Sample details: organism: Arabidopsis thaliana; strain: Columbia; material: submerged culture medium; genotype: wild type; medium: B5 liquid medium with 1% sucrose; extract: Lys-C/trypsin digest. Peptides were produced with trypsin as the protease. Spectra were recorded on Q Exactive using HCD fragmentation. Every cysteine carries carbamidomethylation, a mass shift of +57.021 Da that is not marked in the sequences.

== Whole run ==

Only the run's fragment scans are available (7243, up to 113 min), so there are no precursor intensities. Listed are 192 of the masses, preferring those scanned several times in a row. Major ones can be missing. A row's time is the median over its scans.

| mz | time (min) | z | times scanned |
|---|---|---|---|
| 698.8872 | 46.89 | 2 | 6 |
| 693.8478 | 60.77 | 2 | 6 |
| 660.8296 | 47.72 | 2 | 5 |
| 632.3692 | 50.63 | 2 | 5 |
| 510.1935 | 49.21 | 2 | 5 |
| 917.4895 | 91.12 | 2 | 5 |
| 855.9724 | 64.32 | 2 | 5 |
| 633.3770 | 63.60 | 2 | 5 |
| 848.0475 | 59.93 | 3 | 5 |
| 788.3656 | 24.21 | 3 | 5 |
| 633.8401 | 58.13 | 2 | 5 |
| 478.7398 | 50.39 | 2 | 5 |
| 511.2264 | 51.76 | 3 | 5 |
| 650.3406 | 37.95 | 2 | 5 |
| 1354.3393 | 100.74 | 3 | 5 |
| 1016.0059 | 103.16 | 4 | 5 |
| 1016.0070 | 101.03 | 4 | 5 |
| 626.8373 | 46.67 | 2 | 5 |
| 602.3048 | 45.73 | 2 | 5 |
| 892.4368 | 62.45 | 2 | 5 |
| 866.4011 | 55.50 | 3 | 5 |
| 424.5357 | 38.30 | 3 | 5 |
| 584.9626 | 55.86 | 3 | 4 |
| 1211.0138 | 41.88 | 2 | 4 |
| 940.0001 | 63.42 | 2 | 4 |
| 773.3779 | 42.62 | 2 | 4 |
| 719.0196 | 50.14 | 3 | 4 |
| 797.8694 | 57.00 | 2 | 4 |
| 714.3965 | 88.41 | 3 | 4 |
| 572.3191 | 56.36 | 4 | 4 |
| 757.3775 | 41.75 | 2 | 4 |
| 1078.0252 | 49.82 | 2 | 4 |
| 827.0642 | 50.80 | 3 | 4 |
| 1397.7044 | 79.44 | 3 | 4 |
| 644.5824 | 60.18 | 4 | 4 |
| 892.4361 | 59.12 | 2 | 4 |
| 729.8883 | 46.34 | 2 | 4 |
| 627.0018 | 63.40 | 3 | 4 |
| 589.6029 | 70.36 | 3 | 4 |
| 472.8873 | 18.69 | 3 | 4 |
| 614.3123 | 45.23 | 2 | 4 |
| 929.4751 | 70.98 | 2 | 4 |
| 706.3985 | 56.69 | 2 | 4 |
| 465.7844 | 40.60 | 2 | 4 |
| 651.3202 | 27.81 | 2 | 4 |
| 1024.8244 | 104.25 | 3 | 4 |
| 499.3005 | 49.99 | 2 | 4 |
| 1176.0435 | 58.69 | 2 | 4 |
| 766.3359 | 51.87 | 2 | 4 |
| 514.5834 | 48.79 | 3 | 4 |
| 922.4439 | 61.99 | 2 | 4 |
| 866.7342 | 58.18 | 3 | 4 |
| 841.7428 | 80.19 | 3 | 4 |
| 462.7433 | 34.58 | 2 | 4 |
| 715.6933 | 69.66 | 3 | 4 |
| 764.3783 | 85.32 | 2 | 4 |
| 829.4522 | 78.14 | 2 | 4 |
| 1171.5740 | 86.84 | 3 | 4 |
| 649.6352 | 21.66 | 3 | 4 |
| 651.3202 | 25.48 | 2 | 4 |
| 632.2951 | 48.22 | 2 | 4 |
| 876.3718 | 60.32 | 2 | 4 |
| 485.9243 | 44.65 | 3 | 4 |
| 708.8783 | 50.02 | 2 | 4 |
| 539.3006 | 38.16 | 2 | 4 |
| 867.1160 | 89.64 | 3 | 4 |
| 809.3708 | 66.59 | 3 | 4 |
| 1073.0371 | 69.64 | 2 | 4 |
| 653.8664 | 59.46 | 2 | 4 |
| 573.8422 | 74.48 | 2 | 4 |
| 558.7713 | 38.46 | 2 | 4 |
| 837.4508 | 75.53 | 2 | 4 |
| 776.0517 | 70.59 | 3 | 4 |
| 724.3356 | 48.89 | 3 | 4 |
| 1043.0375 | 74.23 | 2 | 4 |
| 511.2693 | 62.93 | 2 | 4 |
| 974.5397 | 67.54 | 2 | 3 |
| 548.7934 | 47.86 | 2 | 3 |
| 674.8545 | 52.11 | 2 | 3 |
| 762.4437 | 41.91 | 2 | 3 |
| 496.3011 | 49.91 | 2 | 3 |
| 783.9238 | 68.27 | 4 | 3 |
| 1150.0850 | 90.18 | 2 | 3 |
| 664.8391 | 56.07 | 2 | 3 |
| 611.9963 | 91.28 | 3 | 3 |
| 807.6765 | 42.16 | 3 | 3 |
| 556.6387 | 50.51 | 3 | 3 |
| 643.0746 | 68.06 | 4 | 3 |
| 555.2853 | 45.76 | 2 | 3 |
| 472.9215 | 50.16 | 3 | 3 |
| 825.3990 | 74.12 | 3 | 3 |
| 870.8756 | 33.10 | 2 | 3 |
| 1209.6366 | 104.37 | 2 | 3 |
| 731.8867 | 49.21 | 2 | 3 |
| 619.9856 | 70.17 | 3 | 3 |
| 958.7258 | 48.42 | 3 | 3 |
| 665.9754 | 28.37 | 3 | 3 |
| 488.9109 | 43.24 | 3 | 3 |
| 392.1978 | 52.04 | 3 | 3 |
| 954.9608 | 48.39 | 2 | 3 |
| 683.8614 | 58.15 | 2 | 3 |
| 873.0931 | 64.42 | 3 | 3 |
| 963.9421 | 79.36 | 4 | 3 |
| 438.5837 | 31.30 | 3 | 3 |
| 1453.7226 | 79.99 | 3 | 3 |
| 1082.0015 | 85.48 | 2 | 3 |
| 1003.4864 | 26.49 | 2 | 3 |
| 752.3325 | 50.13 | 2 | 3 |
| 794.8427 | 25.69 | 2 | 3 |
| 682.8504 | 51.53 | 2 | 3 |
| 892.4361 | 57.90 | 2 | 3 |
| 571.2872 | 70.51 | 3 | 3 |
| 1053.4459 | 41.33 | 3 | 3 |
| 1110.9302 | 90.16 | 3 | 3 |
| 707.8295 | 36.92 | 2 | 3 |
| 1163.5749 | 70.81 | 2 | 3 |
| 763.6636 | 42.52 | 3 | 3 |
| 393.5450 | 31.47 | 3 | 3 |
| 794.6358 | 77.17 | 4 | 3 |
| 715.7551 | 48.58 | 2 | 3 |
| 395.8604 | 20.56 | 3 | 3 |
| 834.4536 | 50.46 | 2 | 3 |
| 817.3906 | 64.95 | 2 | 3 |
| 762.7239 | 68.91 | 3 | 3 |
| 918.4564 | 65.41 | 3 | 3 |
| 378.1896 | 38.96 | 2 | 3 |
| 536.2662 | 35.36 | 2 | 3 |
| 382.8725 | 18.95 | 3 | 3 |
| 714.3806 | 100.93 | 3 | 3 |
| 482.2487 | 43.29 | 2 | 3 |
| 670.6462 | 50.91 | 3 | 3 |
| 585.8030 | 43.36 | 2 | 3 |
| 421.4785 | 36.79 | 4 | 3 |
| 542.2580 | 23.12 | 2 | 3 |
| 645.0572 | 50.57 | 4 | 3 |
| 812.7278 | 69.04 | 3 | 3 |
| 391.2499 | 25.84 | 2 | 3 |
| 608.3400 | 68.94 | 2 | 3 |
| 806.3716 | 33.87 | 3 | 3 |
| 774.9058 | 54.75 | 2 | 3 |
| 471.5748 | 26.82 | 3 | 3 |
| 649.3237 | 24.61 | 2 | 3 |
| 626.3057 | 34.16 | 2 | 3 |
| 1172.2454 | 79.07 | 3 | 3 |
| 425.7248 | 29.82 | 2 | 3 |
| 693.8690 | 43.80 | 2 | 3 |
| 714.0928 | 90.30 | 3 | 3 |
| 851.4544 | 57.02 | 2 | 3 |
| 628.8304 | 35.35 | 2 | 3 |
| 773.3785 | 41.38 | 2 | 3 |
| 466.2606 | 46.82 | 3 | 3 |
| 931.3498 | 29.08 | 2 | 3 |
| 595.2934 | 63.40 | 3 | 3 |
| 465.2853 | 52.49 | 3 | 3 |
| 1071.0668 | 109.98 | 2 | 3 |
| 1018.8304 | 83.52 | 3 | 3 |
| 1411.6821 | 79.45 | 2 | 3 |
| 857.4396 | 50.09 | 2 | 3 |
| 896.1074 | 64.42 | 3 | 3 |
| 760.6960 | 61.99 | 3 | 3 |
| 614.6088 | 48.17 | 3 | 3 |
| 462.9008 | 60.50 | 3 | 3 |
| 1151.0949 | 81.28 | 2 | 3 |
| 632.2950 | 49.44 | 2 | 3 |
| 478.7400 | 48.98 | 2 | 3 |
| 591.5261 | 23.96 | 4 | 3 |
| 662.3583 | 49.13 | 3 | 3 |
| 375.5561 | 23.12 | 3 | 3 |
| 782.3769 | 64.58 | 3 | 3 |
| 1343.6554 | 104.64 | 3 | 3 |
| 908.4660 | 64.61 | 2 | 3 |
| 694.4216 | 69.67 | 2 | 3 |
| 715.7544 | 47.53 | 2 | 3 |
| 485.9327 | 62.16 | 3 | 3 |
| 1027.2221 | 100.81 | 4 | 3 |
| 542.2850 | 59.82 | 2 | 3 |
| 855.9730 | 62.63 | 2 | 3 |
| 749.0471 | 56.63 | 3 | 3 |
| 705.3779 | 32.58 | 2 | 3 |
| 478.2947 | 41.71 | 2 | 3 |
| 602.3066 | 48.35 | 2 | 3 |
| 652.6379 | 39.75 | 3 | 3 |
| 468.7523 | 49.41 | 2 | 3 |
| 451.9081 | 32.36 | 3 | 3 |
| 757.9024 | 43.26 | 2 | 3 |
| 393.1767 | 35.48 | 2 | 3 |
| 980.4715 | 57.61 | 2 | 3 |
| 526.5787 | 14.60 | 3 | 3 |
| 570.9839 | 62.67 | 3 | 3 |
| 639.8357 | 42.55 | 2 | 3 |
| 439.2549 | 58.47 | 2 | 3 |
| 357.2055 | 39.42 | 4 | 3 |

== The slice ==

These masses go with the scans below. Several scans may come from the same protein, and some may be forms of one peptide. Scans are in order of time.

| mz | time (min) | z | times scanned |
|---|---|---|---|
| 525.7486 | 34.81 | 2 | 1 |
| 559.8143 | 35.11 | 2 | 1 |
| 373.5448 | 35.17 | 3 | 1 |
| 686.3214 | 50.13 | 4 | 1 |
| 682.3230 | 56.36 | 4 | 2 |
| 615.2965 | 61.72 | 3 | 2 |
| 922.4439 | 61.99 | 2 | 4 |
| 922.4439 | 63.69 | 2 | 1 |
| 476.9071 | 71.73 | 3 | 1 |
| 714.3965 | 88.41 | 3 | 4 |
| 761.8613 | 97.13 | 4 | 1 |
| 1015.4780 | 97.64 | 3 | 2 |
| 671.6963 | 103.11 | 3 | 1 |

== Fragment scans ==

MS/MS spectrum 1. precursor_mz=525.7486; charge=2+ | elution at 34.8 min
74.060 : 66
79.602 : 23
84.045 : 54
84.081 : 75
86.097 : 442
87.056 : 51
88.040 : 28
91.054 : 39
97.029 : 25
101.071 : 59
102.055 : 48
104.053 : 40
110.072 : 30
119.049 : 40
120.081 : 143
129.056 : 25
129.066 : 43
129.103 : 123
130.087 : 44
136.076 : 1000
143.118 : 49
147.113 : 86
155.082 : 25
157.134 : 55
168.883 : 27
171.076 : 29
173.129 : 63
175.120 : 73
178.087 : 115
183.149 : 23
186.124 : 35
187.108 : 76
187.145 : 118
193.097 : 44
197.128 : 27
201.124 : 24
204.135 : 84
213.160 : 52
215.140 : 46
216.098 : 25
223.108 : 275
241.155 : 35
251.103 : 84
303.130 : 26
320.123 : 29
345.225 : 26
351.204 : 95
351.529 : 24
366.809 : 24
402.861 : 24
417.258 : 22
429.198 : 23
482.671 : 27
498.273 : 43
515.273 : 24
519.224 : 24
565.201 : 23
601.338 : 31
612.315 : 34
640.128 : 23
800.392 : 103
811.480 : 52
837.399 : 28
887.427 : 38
Candidate sequences:
1. YSSTNFFGK | 99%
Source protein: Cysteine-rich repeat secretory protein 38 (CRRSP38, Q9LRJ9, Arabidopsis thaliana)
Interpreted peaks: 147.113 is y1, 204.135 is y2, 351.204 is y3, 498.273 is y4, 612.315 is y5, 800.392 is y7, 887.427 is y8, 251.103 is b2, 129.103 is y1-18, 130.087 is y1-17, 186.124 is y2-18, 187.108 is y2-17, 320.123 is b3-18, 223.108 is a2, 216.098 is int(TN), 303.130 is int(STN), 74.060 is immonium T, 84.081 is immonium K-17, 87.056 is immonium N, 120.081 is immonium F, 136.076 is immonium Y

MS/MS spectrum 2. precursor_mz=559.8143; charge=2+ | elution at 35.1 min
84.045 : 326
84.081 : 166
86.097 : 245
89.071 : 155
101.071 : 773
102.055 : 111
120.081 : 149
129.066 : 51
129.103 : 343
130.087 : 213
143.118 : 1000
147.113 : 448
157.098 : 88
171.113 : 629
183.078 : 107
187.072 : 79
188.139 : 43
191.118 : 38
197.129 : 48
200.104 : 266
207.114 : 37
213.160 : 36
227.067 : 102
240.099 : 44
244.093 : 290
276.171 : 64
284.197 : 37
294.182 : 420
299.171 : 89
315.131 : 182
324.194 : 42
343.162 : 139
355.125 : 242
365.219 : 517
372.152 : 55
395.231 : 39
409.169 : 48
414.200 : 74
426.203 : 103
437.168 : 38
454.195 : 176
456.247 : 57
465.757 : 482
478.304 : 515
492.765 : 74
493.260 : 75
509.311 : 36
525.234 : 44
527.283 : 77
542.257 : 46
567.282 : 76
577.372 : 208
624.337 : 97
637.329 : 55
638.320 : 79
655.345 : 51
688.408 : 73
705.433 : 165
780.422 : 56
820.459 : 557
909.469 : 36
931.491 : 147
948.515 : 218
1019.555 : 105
Candidate sequences:
1. VAQDQVLAFK | 99%
Source protein: Endochitinase CHI (CHI, O24603, Arabidopsis thaliana)
Interpreted peaks: 147.113 is y1, 294.182 is y2, 365.219 is y3, 478.304 is y4, 577.372 is y5, 705.433 is y6, 820.459 is y7, 948.515 is y8, 1019.555 is y9, 171.113 is b2, 299.171 is b3, 414.200 is b4, 542.257 is b5, 129.103 is y1-18, 130.087 is y1-17, 276.171 is y2-18, 688.408 is y6-17, 931.491 is y8-17, 465.757 is y8-18^2, 525.234 is b5-17, 143.118 is a2, 200.104 is int(AQ), 213.160 is int(VL), 244.093 is int(QD), 284.197 is int(VLA), 315.131 is int(AQD), 343.162 is int(DQV), 372.152 is int(QDQ), 456.247 is int(DQVL), 84.045 is immonium Q-17, 84.081 is immonium K-17, 86.097 is immonium L/I, 101.071 is immonium Q, 120.081 is immonium F

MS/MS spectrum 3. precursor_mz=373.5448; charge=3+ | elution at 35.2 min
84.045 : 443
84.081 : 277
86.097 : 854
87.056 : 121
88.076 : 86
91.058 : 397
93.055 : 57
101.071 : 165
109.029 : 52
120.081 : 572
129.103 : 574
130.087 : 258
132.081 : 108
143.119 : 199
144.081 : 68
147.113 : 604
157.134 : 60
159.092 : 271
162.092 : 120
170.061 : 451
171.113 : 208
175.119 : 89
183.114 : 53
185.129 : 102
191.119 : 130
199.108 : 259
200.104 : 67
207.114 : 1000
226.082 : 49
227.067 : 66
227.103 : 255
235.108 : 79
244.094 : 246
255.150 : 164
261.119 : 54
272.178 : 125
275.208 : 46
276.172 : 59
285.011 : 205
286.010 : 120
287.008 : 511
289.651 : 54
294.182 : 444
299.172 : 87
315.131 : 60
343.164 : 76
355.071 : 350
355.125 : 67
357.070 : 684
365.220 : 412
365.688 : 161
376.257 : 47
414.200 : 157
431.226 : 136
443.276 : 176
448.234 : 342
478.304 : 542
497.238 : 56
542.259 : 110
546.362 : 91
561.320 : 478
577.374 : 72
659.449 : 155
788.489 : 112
The same neutral mass as scan 2, in a different charge state and at about the same time. Shared peaks include that scan's b3, b4, b5, y1, y2, y3, y4 and y5.
Candidate sequences:
1. VAQDQVLAFK | 99%
Source protein: Endochitinase CHI (CHI, O24603, Arabidopsis thaliana)
Interpreted peaks: 147.113 is y1, 294.182 is y2, 365.220 is y3, 183.114 is y3^2, 478.304 is y4, 577.374 is y5, 171.113 is b2, 299.172 is b3, 414.200 is b4, 542.259 is b5, 129.103 is y1-18, 130.087 is y1-17, 276.172 is y2-18, 143.119 is a2, 315.131 is int(AQD), 343.164 is int(DQV), 84.045 is immonium Q-17, 84.081 is immonium K-17, 86.097 is immonium L/I, 101.071 is immonium Q, 120.081 is immonium F

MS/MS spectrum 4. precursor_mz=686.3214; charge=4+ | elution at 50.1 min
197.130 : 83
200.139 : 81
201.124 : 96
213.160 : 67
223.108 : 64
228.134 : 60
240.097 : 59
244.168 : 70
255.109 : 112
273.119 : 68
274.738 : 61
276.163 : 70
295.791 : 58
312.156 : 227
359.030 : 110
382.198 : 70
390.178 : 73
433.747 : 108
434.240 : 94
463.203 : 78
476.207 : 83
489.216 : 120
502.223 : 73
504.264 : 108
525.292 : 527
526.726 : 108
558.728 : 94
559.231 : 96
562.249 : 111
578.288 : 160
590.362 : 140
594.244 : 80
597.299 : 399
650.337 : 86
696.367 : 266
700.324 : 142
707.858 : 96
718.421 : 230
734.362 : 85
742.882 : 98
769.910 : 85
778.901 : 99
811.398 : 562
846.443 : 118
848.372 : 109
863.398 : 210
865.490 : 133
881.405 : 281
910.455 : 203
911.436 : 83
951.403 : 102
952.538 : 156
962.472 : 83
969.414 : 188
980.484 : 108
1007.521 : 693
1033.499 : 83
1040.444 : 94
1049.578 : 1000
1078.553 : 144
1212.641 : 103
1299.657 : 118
Candidate sequences:
1. GFYTHDTFM(+15.99)AAANSYPSFGASISKR | 90%
Source protein: Endochitinase CHI (CHI, O24603, Arabidopsis thaliana)
Interpreted peaks: 590.362 is y5, 718.421 is y7, 865.490 is y8, 1049.578 is y10, 525.292 is y10^2, 1212.641 is y11, 1299.657 is y12, 650.337 is y12^2, 742.882 is y14^2, 969.414 is b8, 558.728 is b9^2, 594.244 is b10^2, 734.362 is y14-17^2, 951.403 is b8-18, 476.207 is b8-18^2, 255.109 is int(ANS-18), 273.119 is int(ANS), 559.231 is b9^2 13C

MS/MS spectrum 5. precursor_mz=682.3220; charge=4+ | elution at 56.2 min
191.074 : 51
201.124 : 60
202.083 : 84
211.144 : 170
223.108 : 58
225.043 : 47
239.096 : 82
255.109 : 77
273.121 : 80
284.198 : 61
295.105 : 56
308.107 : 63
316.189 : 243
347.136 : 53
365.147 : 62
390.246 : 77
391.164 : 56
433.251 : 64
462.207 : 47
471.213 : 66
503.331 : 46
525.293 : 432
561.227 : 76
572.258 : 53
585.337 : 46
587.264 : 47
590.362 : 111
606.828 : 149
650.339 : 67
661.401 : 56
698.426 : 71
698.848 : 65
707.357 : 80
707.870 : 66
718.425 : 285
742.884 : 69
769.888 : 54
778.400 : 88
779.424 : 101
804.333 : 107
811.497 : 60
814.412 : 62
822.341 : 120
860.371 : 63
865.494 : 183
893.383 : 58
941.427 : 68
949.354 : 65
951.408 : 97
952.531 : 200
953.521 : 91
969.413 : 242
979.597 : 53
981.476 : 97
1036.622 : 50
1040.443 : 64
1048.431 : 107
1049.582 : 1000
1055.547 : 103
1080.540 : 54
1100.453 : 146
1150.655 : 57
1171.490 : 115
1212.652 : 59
Against scan 4, the neutral mass is about 16.00 Da lighter. The peaks in common include that scan's y5, y7, y8, y10, y10^2, y11, y12^2 and y14^2.
Candidate sequences:
1. GFYTHDTFMAAANSYPSFGASISKR | 99%
Source protein: Endochitinase CHI (CHI, O24603, Arabidopsis thaliana)
Interpreted peaks: 390.246 is y3, 503.331 is y4, 590.362 is y5, 661.401 is y6, 718.425 is y7, 865.494 is y8, 433.251 is y8^2, 952.531 is y9, 1049.582 is y10, 525.293 is y10^2, 1212.652 is y11, 606.828 is y11^2, 650.339 is y12^2, 707.357 is y13^2, 742.884 is y14^2, 778.400 is y15^2, 822.341 is b7, 969.413 is b8, 1100.453 is b9, 1171.490 is b10, 698.848 is y13-17^2, 769.888 is y15-17^2, 804.333 is b7-18, 951.408 is b8-18, 201.124 is int(SI), 202.083 is int(NS), 255.109 is int(ANS-18), 273.121 is int(ANS), 347.136 is int(NSY-18), 365.147 is int(NSY)

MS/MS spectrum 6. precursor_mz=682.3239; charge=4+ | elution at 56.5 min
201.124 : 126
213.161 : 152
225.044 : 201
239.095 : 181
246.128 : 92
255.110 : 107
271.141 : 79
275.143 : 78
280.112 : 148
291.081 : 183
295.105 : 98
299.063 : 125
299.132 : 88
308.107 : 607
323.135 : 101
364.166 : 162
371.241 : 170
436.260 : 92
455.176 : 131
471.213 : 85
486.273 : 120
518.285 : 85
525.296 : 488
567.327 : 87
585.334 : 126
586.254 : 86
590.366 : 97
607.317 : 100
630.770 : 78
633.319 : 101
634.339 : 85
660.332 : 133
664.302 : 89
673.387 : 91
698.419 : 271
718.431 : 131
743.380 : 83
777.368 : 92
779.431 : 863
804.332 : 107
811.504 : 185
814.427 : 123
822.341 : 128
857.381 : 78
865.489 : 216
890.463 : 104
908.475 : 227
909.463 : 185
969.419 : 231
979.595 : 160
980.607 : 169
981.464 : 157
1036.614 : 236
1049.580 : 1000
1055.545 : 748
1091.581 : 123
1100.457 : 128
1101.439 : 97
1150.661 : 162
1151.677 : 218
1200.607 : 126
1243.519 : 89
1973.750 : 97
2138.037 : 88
Same precursor as scan 5 and at about the same time. Shared peaks include that scan's b7, b8, b9, y5, y7, y8, y10 and y10^2.
Candidate sequences:
1. GFYTHDTFMAAANSYPSFGASISKR | 90%
Source protein: Endochitinase CHI (CHI, O24603, Arabidopsis thaliana)
Interpreted peaks: 590.366 is y5, 718.431 is y7, 865.489 is y8, 1049.580 is y10, 525.296 is y10^2, 822.341 is b7, 969.419 is b8, 1100.457 is b9, 586.254 is b10^2, 804.332 is b7-18

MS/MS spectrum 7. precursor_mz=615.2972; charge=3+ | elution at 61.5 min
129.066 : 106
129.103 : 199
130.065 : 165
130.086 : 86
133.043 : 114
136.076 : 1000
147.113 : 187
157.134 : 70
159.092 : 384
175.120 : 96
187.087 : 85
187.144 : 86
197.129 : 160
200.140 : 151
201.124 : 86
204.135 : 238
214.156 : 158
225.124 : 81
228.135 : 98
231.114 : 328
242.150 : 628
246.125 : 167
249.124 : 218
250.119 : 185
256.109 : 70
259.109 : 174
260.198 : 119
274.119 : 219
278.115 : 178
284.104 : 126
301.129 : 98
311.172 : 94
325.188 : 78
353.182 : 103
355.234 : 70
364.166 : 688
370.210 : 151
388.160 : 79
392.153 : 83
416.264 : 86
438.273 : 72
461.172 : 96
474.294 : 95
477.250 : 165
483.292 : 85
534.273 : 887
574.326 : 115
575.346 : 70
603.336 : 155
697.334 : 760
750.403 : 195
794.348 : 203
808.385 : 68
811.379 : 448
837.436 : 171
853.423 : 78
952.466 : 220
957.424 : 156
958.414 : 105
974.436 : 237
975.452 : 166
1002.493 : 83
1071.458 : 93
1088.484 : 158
Candidate sequences:
1. GAIQLSWNYNYGLCGK | 99%
Source protein: Endochitinase CHI (CHI, O24603, Arabidopsis thaliana)
Interpreted peaks: 147.113 is y1, 204.135 is y2, 364.166 is y3, 477.250 is y4, 534.273 is y5, 697.334 is y6, 811.379 is y7, 974.436 is y8, 1088.484 is y9, 129.066 is b2, 242.150 is b3, 370.210 is b4, 483.292 is b5, 129.103 is y1-18, 130.086 is y1-17, 794.348 is y7-17, 957.424 is y8-17, 1071.458 is y9-17, 353.182 is b4-17, 853.423 is b8-17, 214.156 is a3, 201.124 is int(LS), 246.125 is int(SW-28), 250.119 is int(NY-28), 256.109 is int(SW-18), 274.119 is int(SW), 278.115 is int(NY), 301.129 is int(WN), 355.234 is int(IQL), 388.160 is int(SWN), 133.043 is immonium C(cam), 136.076 is immonium Y, 159.092 is immonium W

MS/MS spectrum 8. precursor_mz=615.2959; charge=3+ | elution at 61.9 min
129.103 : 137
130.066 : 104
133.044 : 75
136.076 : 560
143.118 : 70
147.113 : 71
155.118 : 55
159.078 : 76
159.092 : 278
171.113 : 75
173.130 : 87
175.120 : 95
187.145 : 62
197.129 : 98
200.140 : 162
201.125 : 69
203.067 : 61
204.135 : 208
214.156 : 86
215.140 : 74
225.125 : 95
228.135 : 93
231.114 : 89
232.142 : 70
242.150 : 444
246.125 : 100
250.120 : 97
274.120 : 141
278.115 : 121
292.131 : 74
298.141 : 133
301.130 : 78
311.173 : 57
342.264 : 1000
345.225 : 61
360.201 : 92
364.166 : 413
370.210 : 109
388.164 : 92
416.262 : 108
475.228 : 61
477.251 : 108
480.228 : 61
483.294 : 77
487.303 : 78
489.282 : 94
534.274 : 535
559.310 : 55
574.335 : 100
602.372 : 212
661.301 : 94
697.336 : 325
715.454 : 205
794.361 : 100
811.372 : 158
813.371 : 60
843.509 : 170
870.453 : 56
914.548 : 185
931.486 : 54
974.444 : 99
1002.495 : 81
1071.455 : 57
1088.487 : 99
Same precursor as scan 7 and at about the same time. Shared peaks include scan 7's y2, y3, y4, y5, y6, y7, y8 and y9.
Candidate sequences:
1. GAIQLSWNYNYGLCGK | 99%
Source protein: Endochitinase CHI (CHI, O24603, Arabidopsis thaliana)
Interpreted peaks: 147.113 is y1, 204.135 is y2, 364.166 is y3, 477.251 is y4, 534.274 is y5, 697.336 is y6, 811.372 is y7, 974.444 is y8, 1088.487 is y9, 242.150 is b3, 370.210 is b4, 483.294 is b5, 870.453 is b8, 129.103 is y1-18, 1071.455 is y9-17, 214.156 is a3, 143.118 is int(GL-28), 171.113 is int(GL), 173.130 is int(LS-28), 201.125 is int(LS), 246.125 is int(SW-28), 250.120 is int(NY-28), 274.120 is int(SW), 278.115 is int(NY), 301.130 is int(WN), 388.164 is int(SWN), 133.044 is immonium C(cam), 136.076 is immonium Y, 159.092 is immonium W

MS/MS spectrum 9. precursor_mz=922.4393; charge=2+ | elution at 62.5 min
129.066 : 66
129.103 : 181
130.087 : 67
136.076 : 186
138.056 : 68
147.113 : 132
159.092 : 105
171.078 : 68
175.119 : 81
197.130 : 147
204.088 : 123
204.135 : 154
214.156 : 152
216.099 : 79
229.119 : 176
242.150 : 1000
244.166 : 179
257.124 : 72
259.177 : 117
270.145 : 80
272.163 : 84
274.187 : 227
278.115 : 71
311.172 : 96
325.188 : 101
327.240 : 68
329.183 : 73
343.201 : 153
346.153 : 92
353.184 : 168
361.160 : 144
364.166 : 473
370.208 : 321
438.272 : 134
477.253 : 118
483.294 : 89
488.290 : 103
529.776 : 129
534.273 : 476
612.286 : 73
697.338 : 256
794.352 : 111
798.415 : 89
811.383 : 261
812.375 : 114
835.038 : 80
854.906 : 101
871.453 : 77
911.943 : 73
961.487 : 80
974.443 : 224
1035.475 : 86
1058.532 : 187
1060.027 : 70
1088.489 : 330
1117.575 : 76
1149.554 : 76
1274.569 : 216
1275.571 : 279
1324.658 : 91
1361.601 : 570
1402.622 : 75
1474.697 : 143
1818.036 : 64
The same neutral mass as scan 8, at another charge. Recurring here: that scan's y2, y3, y4, y5, y6, y7, y8 and y9.
Candidate sequences:
1. GAIQLSWNYNYGLCGK | 99%
Source protein: Endochitinase CHI (CHI, O24603, Arabidopsis thaliana)
Interpreted peaks: 147.113 is y1, 204.135 is y2, 364.166 is y3, 477.253 is y4, 534.273 is y5, 697.338 is y6, 811.383 is y7, 974.443 is y8, 1088.489 is y9, 1274.569 is y10, 1361.601 is y11, 1474.697 is y12, 129.066 is b2, 242.150 is b3, 370.208 is b4, 483.294 is b5, 129.103 is y1-18, 130.087 is y1-17, 346.153 is y3-18, 794.352 is y7-17, 353.184 is b4-17, 214.156 is a3, 278.115 is int(NY), 311.172 is int(QLS-18), 329.183 is int(QLS), 136.076 is immonium Y, 159.092 is immonium W, 1275.571 is y10 13C

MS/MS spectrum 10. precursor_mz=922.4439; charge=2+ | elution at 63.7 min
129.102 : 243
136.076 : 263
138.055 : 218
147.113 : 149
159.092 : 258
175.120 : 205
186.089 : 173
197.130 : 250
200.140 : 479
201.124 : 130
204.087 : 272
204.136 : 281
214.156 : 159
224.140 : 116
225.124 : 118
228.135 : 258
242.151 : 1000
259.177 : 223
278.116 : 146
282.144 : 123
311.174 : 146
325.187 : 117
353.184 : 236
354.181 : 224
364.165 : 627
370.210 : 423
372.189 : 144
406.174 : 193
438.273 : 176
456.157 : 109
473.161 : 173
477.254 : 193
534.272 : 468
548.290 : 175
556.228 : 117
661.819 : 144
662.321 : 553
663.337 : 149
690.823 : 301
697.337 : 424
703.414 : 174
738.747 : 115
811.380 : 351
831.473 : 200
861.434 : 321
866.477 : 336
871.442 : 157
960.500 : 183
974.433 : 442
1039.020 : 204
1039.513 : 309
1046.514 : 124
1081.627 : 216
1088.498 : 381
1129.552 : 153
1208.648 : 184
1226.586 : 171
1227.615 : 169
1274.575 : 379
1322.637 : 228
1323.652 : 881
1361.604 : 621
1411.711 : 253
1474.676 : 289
Same neutral mass as scan 7, in a different charge state, but 2 min later. Recurring here: that scan's y2, y3, y4, y5, y6, y7, y8 and y9.
Candidate sequences:
1. GAIQLSWNYNYGLCGK | 99%
Source protein: Endochitinase CHI (CHI, O24603, Arabidopsis thaliana)
Interpreted peaks: 147.113 is y1, 204.136 is y2, 364.165 is y3, 477.254 is y4, 534.272 is y5, 697.337 is y6, 811.380 is y7, 974.433 is y8, 1088.498 is y9, 1274.575 is y10, 1361.604 is y11, 1474.676 is y12, 242.151 is b3, 370.210 is b4, 129.102 is y1-18, 224.140 is b3-18, 353.184 is b4-17, 1129.552 is b10-18, 214.156 is a3, 201.124 is int(LS), 278.116 is int(NY), 136.076 is immonium Y, 159.092 is immonium W

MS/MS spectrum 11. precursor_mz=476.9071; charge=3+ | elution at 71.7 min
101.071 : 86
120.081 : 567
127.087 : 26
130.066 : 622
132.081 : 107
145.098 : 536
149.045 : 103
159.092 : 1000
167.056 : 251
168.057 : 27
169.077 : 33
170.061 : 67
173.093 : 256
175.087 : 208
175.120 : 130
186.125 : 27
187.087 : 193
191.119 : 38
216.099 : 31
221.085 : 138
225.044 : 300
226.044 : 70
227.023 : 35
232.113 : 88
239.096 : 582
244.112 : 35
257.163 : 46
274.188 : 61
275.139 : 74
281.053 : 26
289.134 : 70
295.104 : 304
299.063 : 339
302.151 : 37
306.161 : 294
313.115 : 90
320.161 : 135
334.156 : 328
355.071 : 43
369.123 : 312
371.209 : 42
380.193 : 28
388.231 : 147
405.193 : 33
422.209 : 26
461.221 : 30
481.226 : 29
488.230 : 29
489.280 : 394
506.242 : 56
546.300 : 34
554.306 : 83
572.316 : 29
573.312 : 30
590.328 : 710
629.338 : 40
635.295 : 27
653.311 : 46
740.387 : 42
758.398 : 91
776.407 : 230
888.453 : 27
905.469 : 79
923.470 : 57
Candidate sequences:
1. TAFWFWTTNVR | 99%
Source protein: Endochitinase CHI (CHI, O24603, Arabidopsis thaliana)
Interpreted peaks: 175.120 is y1, 274.188 is y2, 388.231 is y3, 489.280 is y4, 590.328 is y5, 776.407 is y6, 923.470 is y7, 173.093 is b2, 320.161 is b3, 506.242 is b4, 653.311 is b5, 257.163 is y2-17, 371.209 is y3-17, 572.316 is y5-18, 758.398 is y6-18, 380.193 is y6-17^2, 905.469 is y7-18, 302.151 is b3-18, 488.230 is b4-18, 635.295 is b5-18, 145.098 is a2, 216.099 is int(TN), 306.161 is int(FW-28), 334.156 is int(FW), 405.193 is int(AFW), 481.226 is int(FWF), 120.081 is immonium F, 159.092 is immonium W

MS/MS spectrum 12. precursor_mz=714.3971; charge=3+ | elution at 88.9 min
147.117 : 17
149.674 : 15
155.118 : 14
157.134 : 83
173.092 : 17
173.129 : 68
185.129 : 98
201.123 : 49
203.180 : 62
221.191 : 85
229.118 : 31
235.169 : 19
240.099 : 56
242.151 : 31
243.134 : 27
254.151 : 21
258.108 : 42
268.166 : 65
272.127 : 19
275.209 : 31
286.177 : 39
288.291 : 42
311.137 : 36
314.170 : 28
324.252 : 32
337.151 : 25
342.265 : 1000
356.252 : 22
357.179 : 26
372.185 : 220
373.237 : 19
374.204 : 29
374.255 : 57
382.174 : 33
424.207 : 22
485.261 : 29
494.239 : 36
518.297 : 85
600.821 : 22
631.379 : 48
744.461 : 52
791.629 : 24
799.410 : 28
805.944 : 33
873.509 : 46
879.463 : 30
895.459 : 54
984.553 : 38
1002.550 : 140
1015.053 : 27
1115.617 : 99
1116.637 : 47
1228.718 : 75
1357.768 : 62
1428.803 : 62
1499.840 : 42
Candidate sequences:
1. IATVEQAAELIEELINEKK | 99%
Source protein: Acyl carrier protein 1, chloroplastic (ACP1, P11829, Arabidopsis thaliana)
Interpreted peaks: 275.209 is y2, 518.297 is y4, 631.379 is y5, 744.461 is y6, 873.509 is y7, 1002.550 is y8, 1228.718 is y10, 1357.768 is y11, 1428.803 is y12, 1499.840 is y13, 185.129 is b2, 286.177 is b3, 805.944 is y14-17^2, 268.166 is b3-18, 895.459 is b9-18, 157.134 is a2, 272.127 is int(AAE), 314.170 is int(AEL), 357.179 is int(VEQ), 485.261 is int(ELIE)

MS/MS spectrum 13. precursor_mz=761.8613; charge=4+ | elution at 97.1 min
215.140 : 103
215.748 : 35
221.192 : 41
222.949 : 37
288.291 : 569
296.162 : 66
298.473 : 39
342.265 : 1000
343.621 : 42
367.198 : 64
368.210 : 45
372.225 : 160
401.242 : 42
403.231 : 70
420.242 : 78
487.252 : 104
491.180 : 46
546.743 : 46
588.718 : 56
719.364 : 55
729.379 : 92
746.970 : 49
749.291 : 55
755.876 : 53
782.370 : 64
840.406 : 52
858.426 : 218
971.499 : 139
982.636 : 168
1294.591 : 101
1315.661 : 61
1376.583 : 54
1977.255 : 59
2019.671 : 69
Candidate sequences:
1. EIAAFFAHVAQETGFMCYIEEIDGPAK | 60%
2. other | 40%
Source protein: Endochitinase CHI (CHI, O24603, Arabidopsis thaliana), if the peptide is right
Interpreted peaks: 372.225 is y4, 487.252 is y5, 729.379 is y7, 858.426 is y8, 971.499 is y9, 1294.591 is y11, 840.406 is y8-18, 296.162 is b3-18, 367.198 is b4-18, 215.140 is a2

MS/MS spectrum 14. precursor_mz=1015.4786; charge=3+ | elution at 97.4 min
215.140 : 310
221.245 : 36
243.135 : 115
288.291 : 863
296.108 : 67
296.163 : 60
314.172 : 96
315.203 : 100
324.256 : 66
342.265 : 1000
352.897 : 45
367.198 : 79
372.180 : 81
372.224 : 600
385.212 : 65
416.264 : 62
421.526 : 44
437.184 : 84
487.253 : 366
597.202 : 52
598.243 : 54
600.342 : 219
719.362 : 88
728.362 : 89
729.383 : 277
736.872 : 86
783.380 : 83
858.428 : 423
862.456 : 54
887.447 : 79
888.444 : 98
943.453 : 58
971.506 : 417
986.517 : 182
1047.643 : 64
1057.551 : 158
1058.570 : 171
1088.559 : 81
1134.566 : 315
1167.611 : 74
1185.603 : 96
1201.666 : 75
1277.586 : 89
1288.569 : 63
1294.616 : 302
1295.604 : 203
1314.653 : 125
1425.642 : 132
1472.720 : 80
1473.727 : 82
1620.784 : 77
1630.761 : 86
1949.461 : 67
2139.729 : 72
Candidate sequences:
1. EIAAFFAHVAQETGFMCYIEEIDGPAK | 99%
Source protein: Endochitinase CHI (CHI, O24603, Arabidopsis thaliana)
Interpreted peaks: 315.203 is y3, 372.224 is y4, 487.253 is y5, 600.342 is y6, 729.383 is y7, 858.428 is y8, 971.506 is y9, 1134.566 is y10, 1294.616 is y11, 1425.642 is y12, 243.135 is b2, 314.172 is b3, 385.212 is b4, 887.447 is b8, 986.517 is b9, 1057.551 is b10, 1185.603 is b11, 1314.653 is b12, 1472.720 is b14, 736.872 is b14^2, 1277.586 is y11-17, 296.163 is b3-18, 367.198 is b4-18, 1167.611 is b11-18, 728.362 is b14-17^2, 215.140 is a2, 372.180 is int(IEE), 437.184 is int(CYI), 1473.727 is b14 13C

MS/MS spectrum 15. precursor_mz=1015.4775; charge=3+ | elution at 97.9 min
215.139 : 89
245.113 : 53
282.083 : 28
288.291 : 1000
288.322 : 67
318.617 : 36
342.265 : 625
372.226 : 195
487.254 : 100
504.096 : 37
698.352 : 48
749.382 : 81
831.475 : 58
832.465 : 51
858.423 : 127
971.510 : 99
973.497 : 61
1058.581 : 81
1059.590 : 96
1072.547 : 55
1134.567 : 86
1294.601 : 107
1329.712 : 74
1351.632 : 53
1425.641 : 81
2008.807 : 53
Same precursor as scan 14. Recurring here: scan 14's y4, y5, y8, y9, y10, y11 and y12.
Candidate sequences:
1. EIAAFFAHVAQETGFMCYIEEIDGPAK | 90%
Source protein: Endochitinase CHI (CHI, O24603, Arabidopsis thaliana)
Interpreted peaks: 372.226 is y4, 487.254 is y5, 858.423 is y8, 971.510 is y9, 1134.567 is y10, 1294.601 is y11, 1425.641 is y12, 215.139 is a2

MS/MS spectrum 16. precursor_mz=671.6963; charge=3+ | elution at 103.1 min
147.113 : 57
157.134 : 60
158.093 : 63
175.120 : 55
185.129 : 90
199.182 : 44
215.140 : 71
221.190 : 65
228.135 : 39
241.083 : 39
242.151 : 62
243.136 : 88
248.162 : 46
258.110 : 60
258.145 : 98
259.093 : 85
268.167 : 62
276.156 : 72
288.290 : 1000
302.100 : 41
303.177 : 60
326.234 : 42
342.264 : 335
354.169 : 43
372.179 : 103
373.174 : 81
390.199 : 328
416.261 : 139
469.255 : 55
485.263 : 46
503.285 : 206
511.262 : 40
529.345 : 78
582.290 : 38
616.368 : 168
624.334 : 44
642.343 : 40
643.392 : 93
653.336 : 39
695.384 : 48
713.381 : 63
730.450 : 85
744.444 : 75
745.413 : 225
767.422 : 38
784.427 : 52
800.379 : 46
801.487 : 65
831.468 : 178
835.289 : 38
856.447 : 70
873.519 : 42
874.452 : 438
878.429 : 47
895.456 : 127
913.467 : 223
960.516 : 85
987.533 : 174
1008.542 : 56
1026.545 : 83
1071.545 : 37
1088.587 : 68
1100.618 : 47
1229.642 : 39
Relative to scan 12, this peptide measures about 128.10 Da lighter. Recurring here: that scan's b2. Shifted by that mass: that scan's y4 to 390.199 (y3 here), y5 to 503.285 (y4 here), y6 to 616.368 (y5 here), y7 to 745.413 (y6 here), y8 to 874.452 (y7 here).
Candidate sequences:
1. IATVEQAAELIEELINEK | 99%
Source protein: Acyl carrier protein 1, chloroplastic (ACP1, P11829, Arabidopsis thaliana)
Interpreted peaks: 147.113 is y1, 276.156 is y2, 390.199 is y3, 503.285 is y4, 616.368 is y5, 745.413 is y6, 874.452 is y7, 987.533 is y8, 1100.618 is y9, 1229.642 is y10, 185.129 is b2, 642.343 is b6, 713.381 is b7, 784.427 is b8, 913.467 is b9, 1026.545 is b10, 258.145 is y2-18, 373.174 is y3-17, 485.263 is y4-18, 243.136 is y4-18^2, 856.447 is y7-18, 268.167 is b3-18, 624.334 is b6-18, 695.384 is b7-18, 895.456 is b9-18, 1008.542 is b10-18, 157.134 is a2, 228.135 is int(IN), 241.083 is int(EE-18), 258.110 is int(EQ), 259.093 is int(EE), 354.169 is int(IEE-18), 372.179 is int(IEE)

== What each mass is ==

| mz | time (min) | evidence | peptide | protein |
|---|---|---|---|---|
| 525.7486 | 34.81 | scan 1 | YSSTNFFGK | CRRSP38 |
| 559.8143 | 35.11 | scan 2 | VAQDQVLAFK | CHI |
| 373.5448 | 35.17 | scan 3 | VAQDQVLAFK | CHI |
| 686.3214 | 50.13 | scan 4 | GFYTHDTFM(+15.99)AAANSYPSFGASISKR | CHI |
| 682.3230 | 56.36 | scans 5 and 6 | GFYTHDTFMAAANSYPSFGASISKR | CHI |
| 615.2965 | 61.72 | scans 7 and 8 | GAIQLSWNYNYGLCGK | CHI |
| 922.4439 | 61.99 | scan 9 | GAIQLSWNYNYGLCGK | CHI |
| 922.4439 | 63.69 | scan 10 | GAIQLSWNYNYGLCGK | CHI |
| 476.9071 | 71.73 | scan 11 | TAFWFWTTNVR | CHI |
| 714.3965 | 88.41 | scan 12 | IATVEQAAELIEELINEKK | ACP1 |
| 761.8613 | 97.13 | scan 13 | EIAAFFAHVAQETGFMCYIEEIDGPAK (uncertain) | CHI, if the peptide is right |
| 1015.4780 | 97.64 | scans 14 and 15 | EIAAFFAHVAQETGFMCYIEEIDGPAK | CHI |
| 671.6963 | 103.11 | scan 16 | IATVEQAAELIEELINEK | ACP1 |

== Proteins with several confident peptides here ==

- Scans 2, 3, 4, 5, 6, 7, 8, 9, 10, 11, 14 and 15: 5 peptides of Endochitinase CHI (CHI, O24603, Arabidopsis thaliana). These scans cover residues 100-151, 177-192 and 205-225 of its 277 residues. Scan 13 may belong here too.
- Scans 12 and 16: 2 peptides of Acyl carrier protein 1, chloroplastic (ACP1, P11829, Arabidopsis thaliana). These scans cover residues 119-137 of its 137 residues.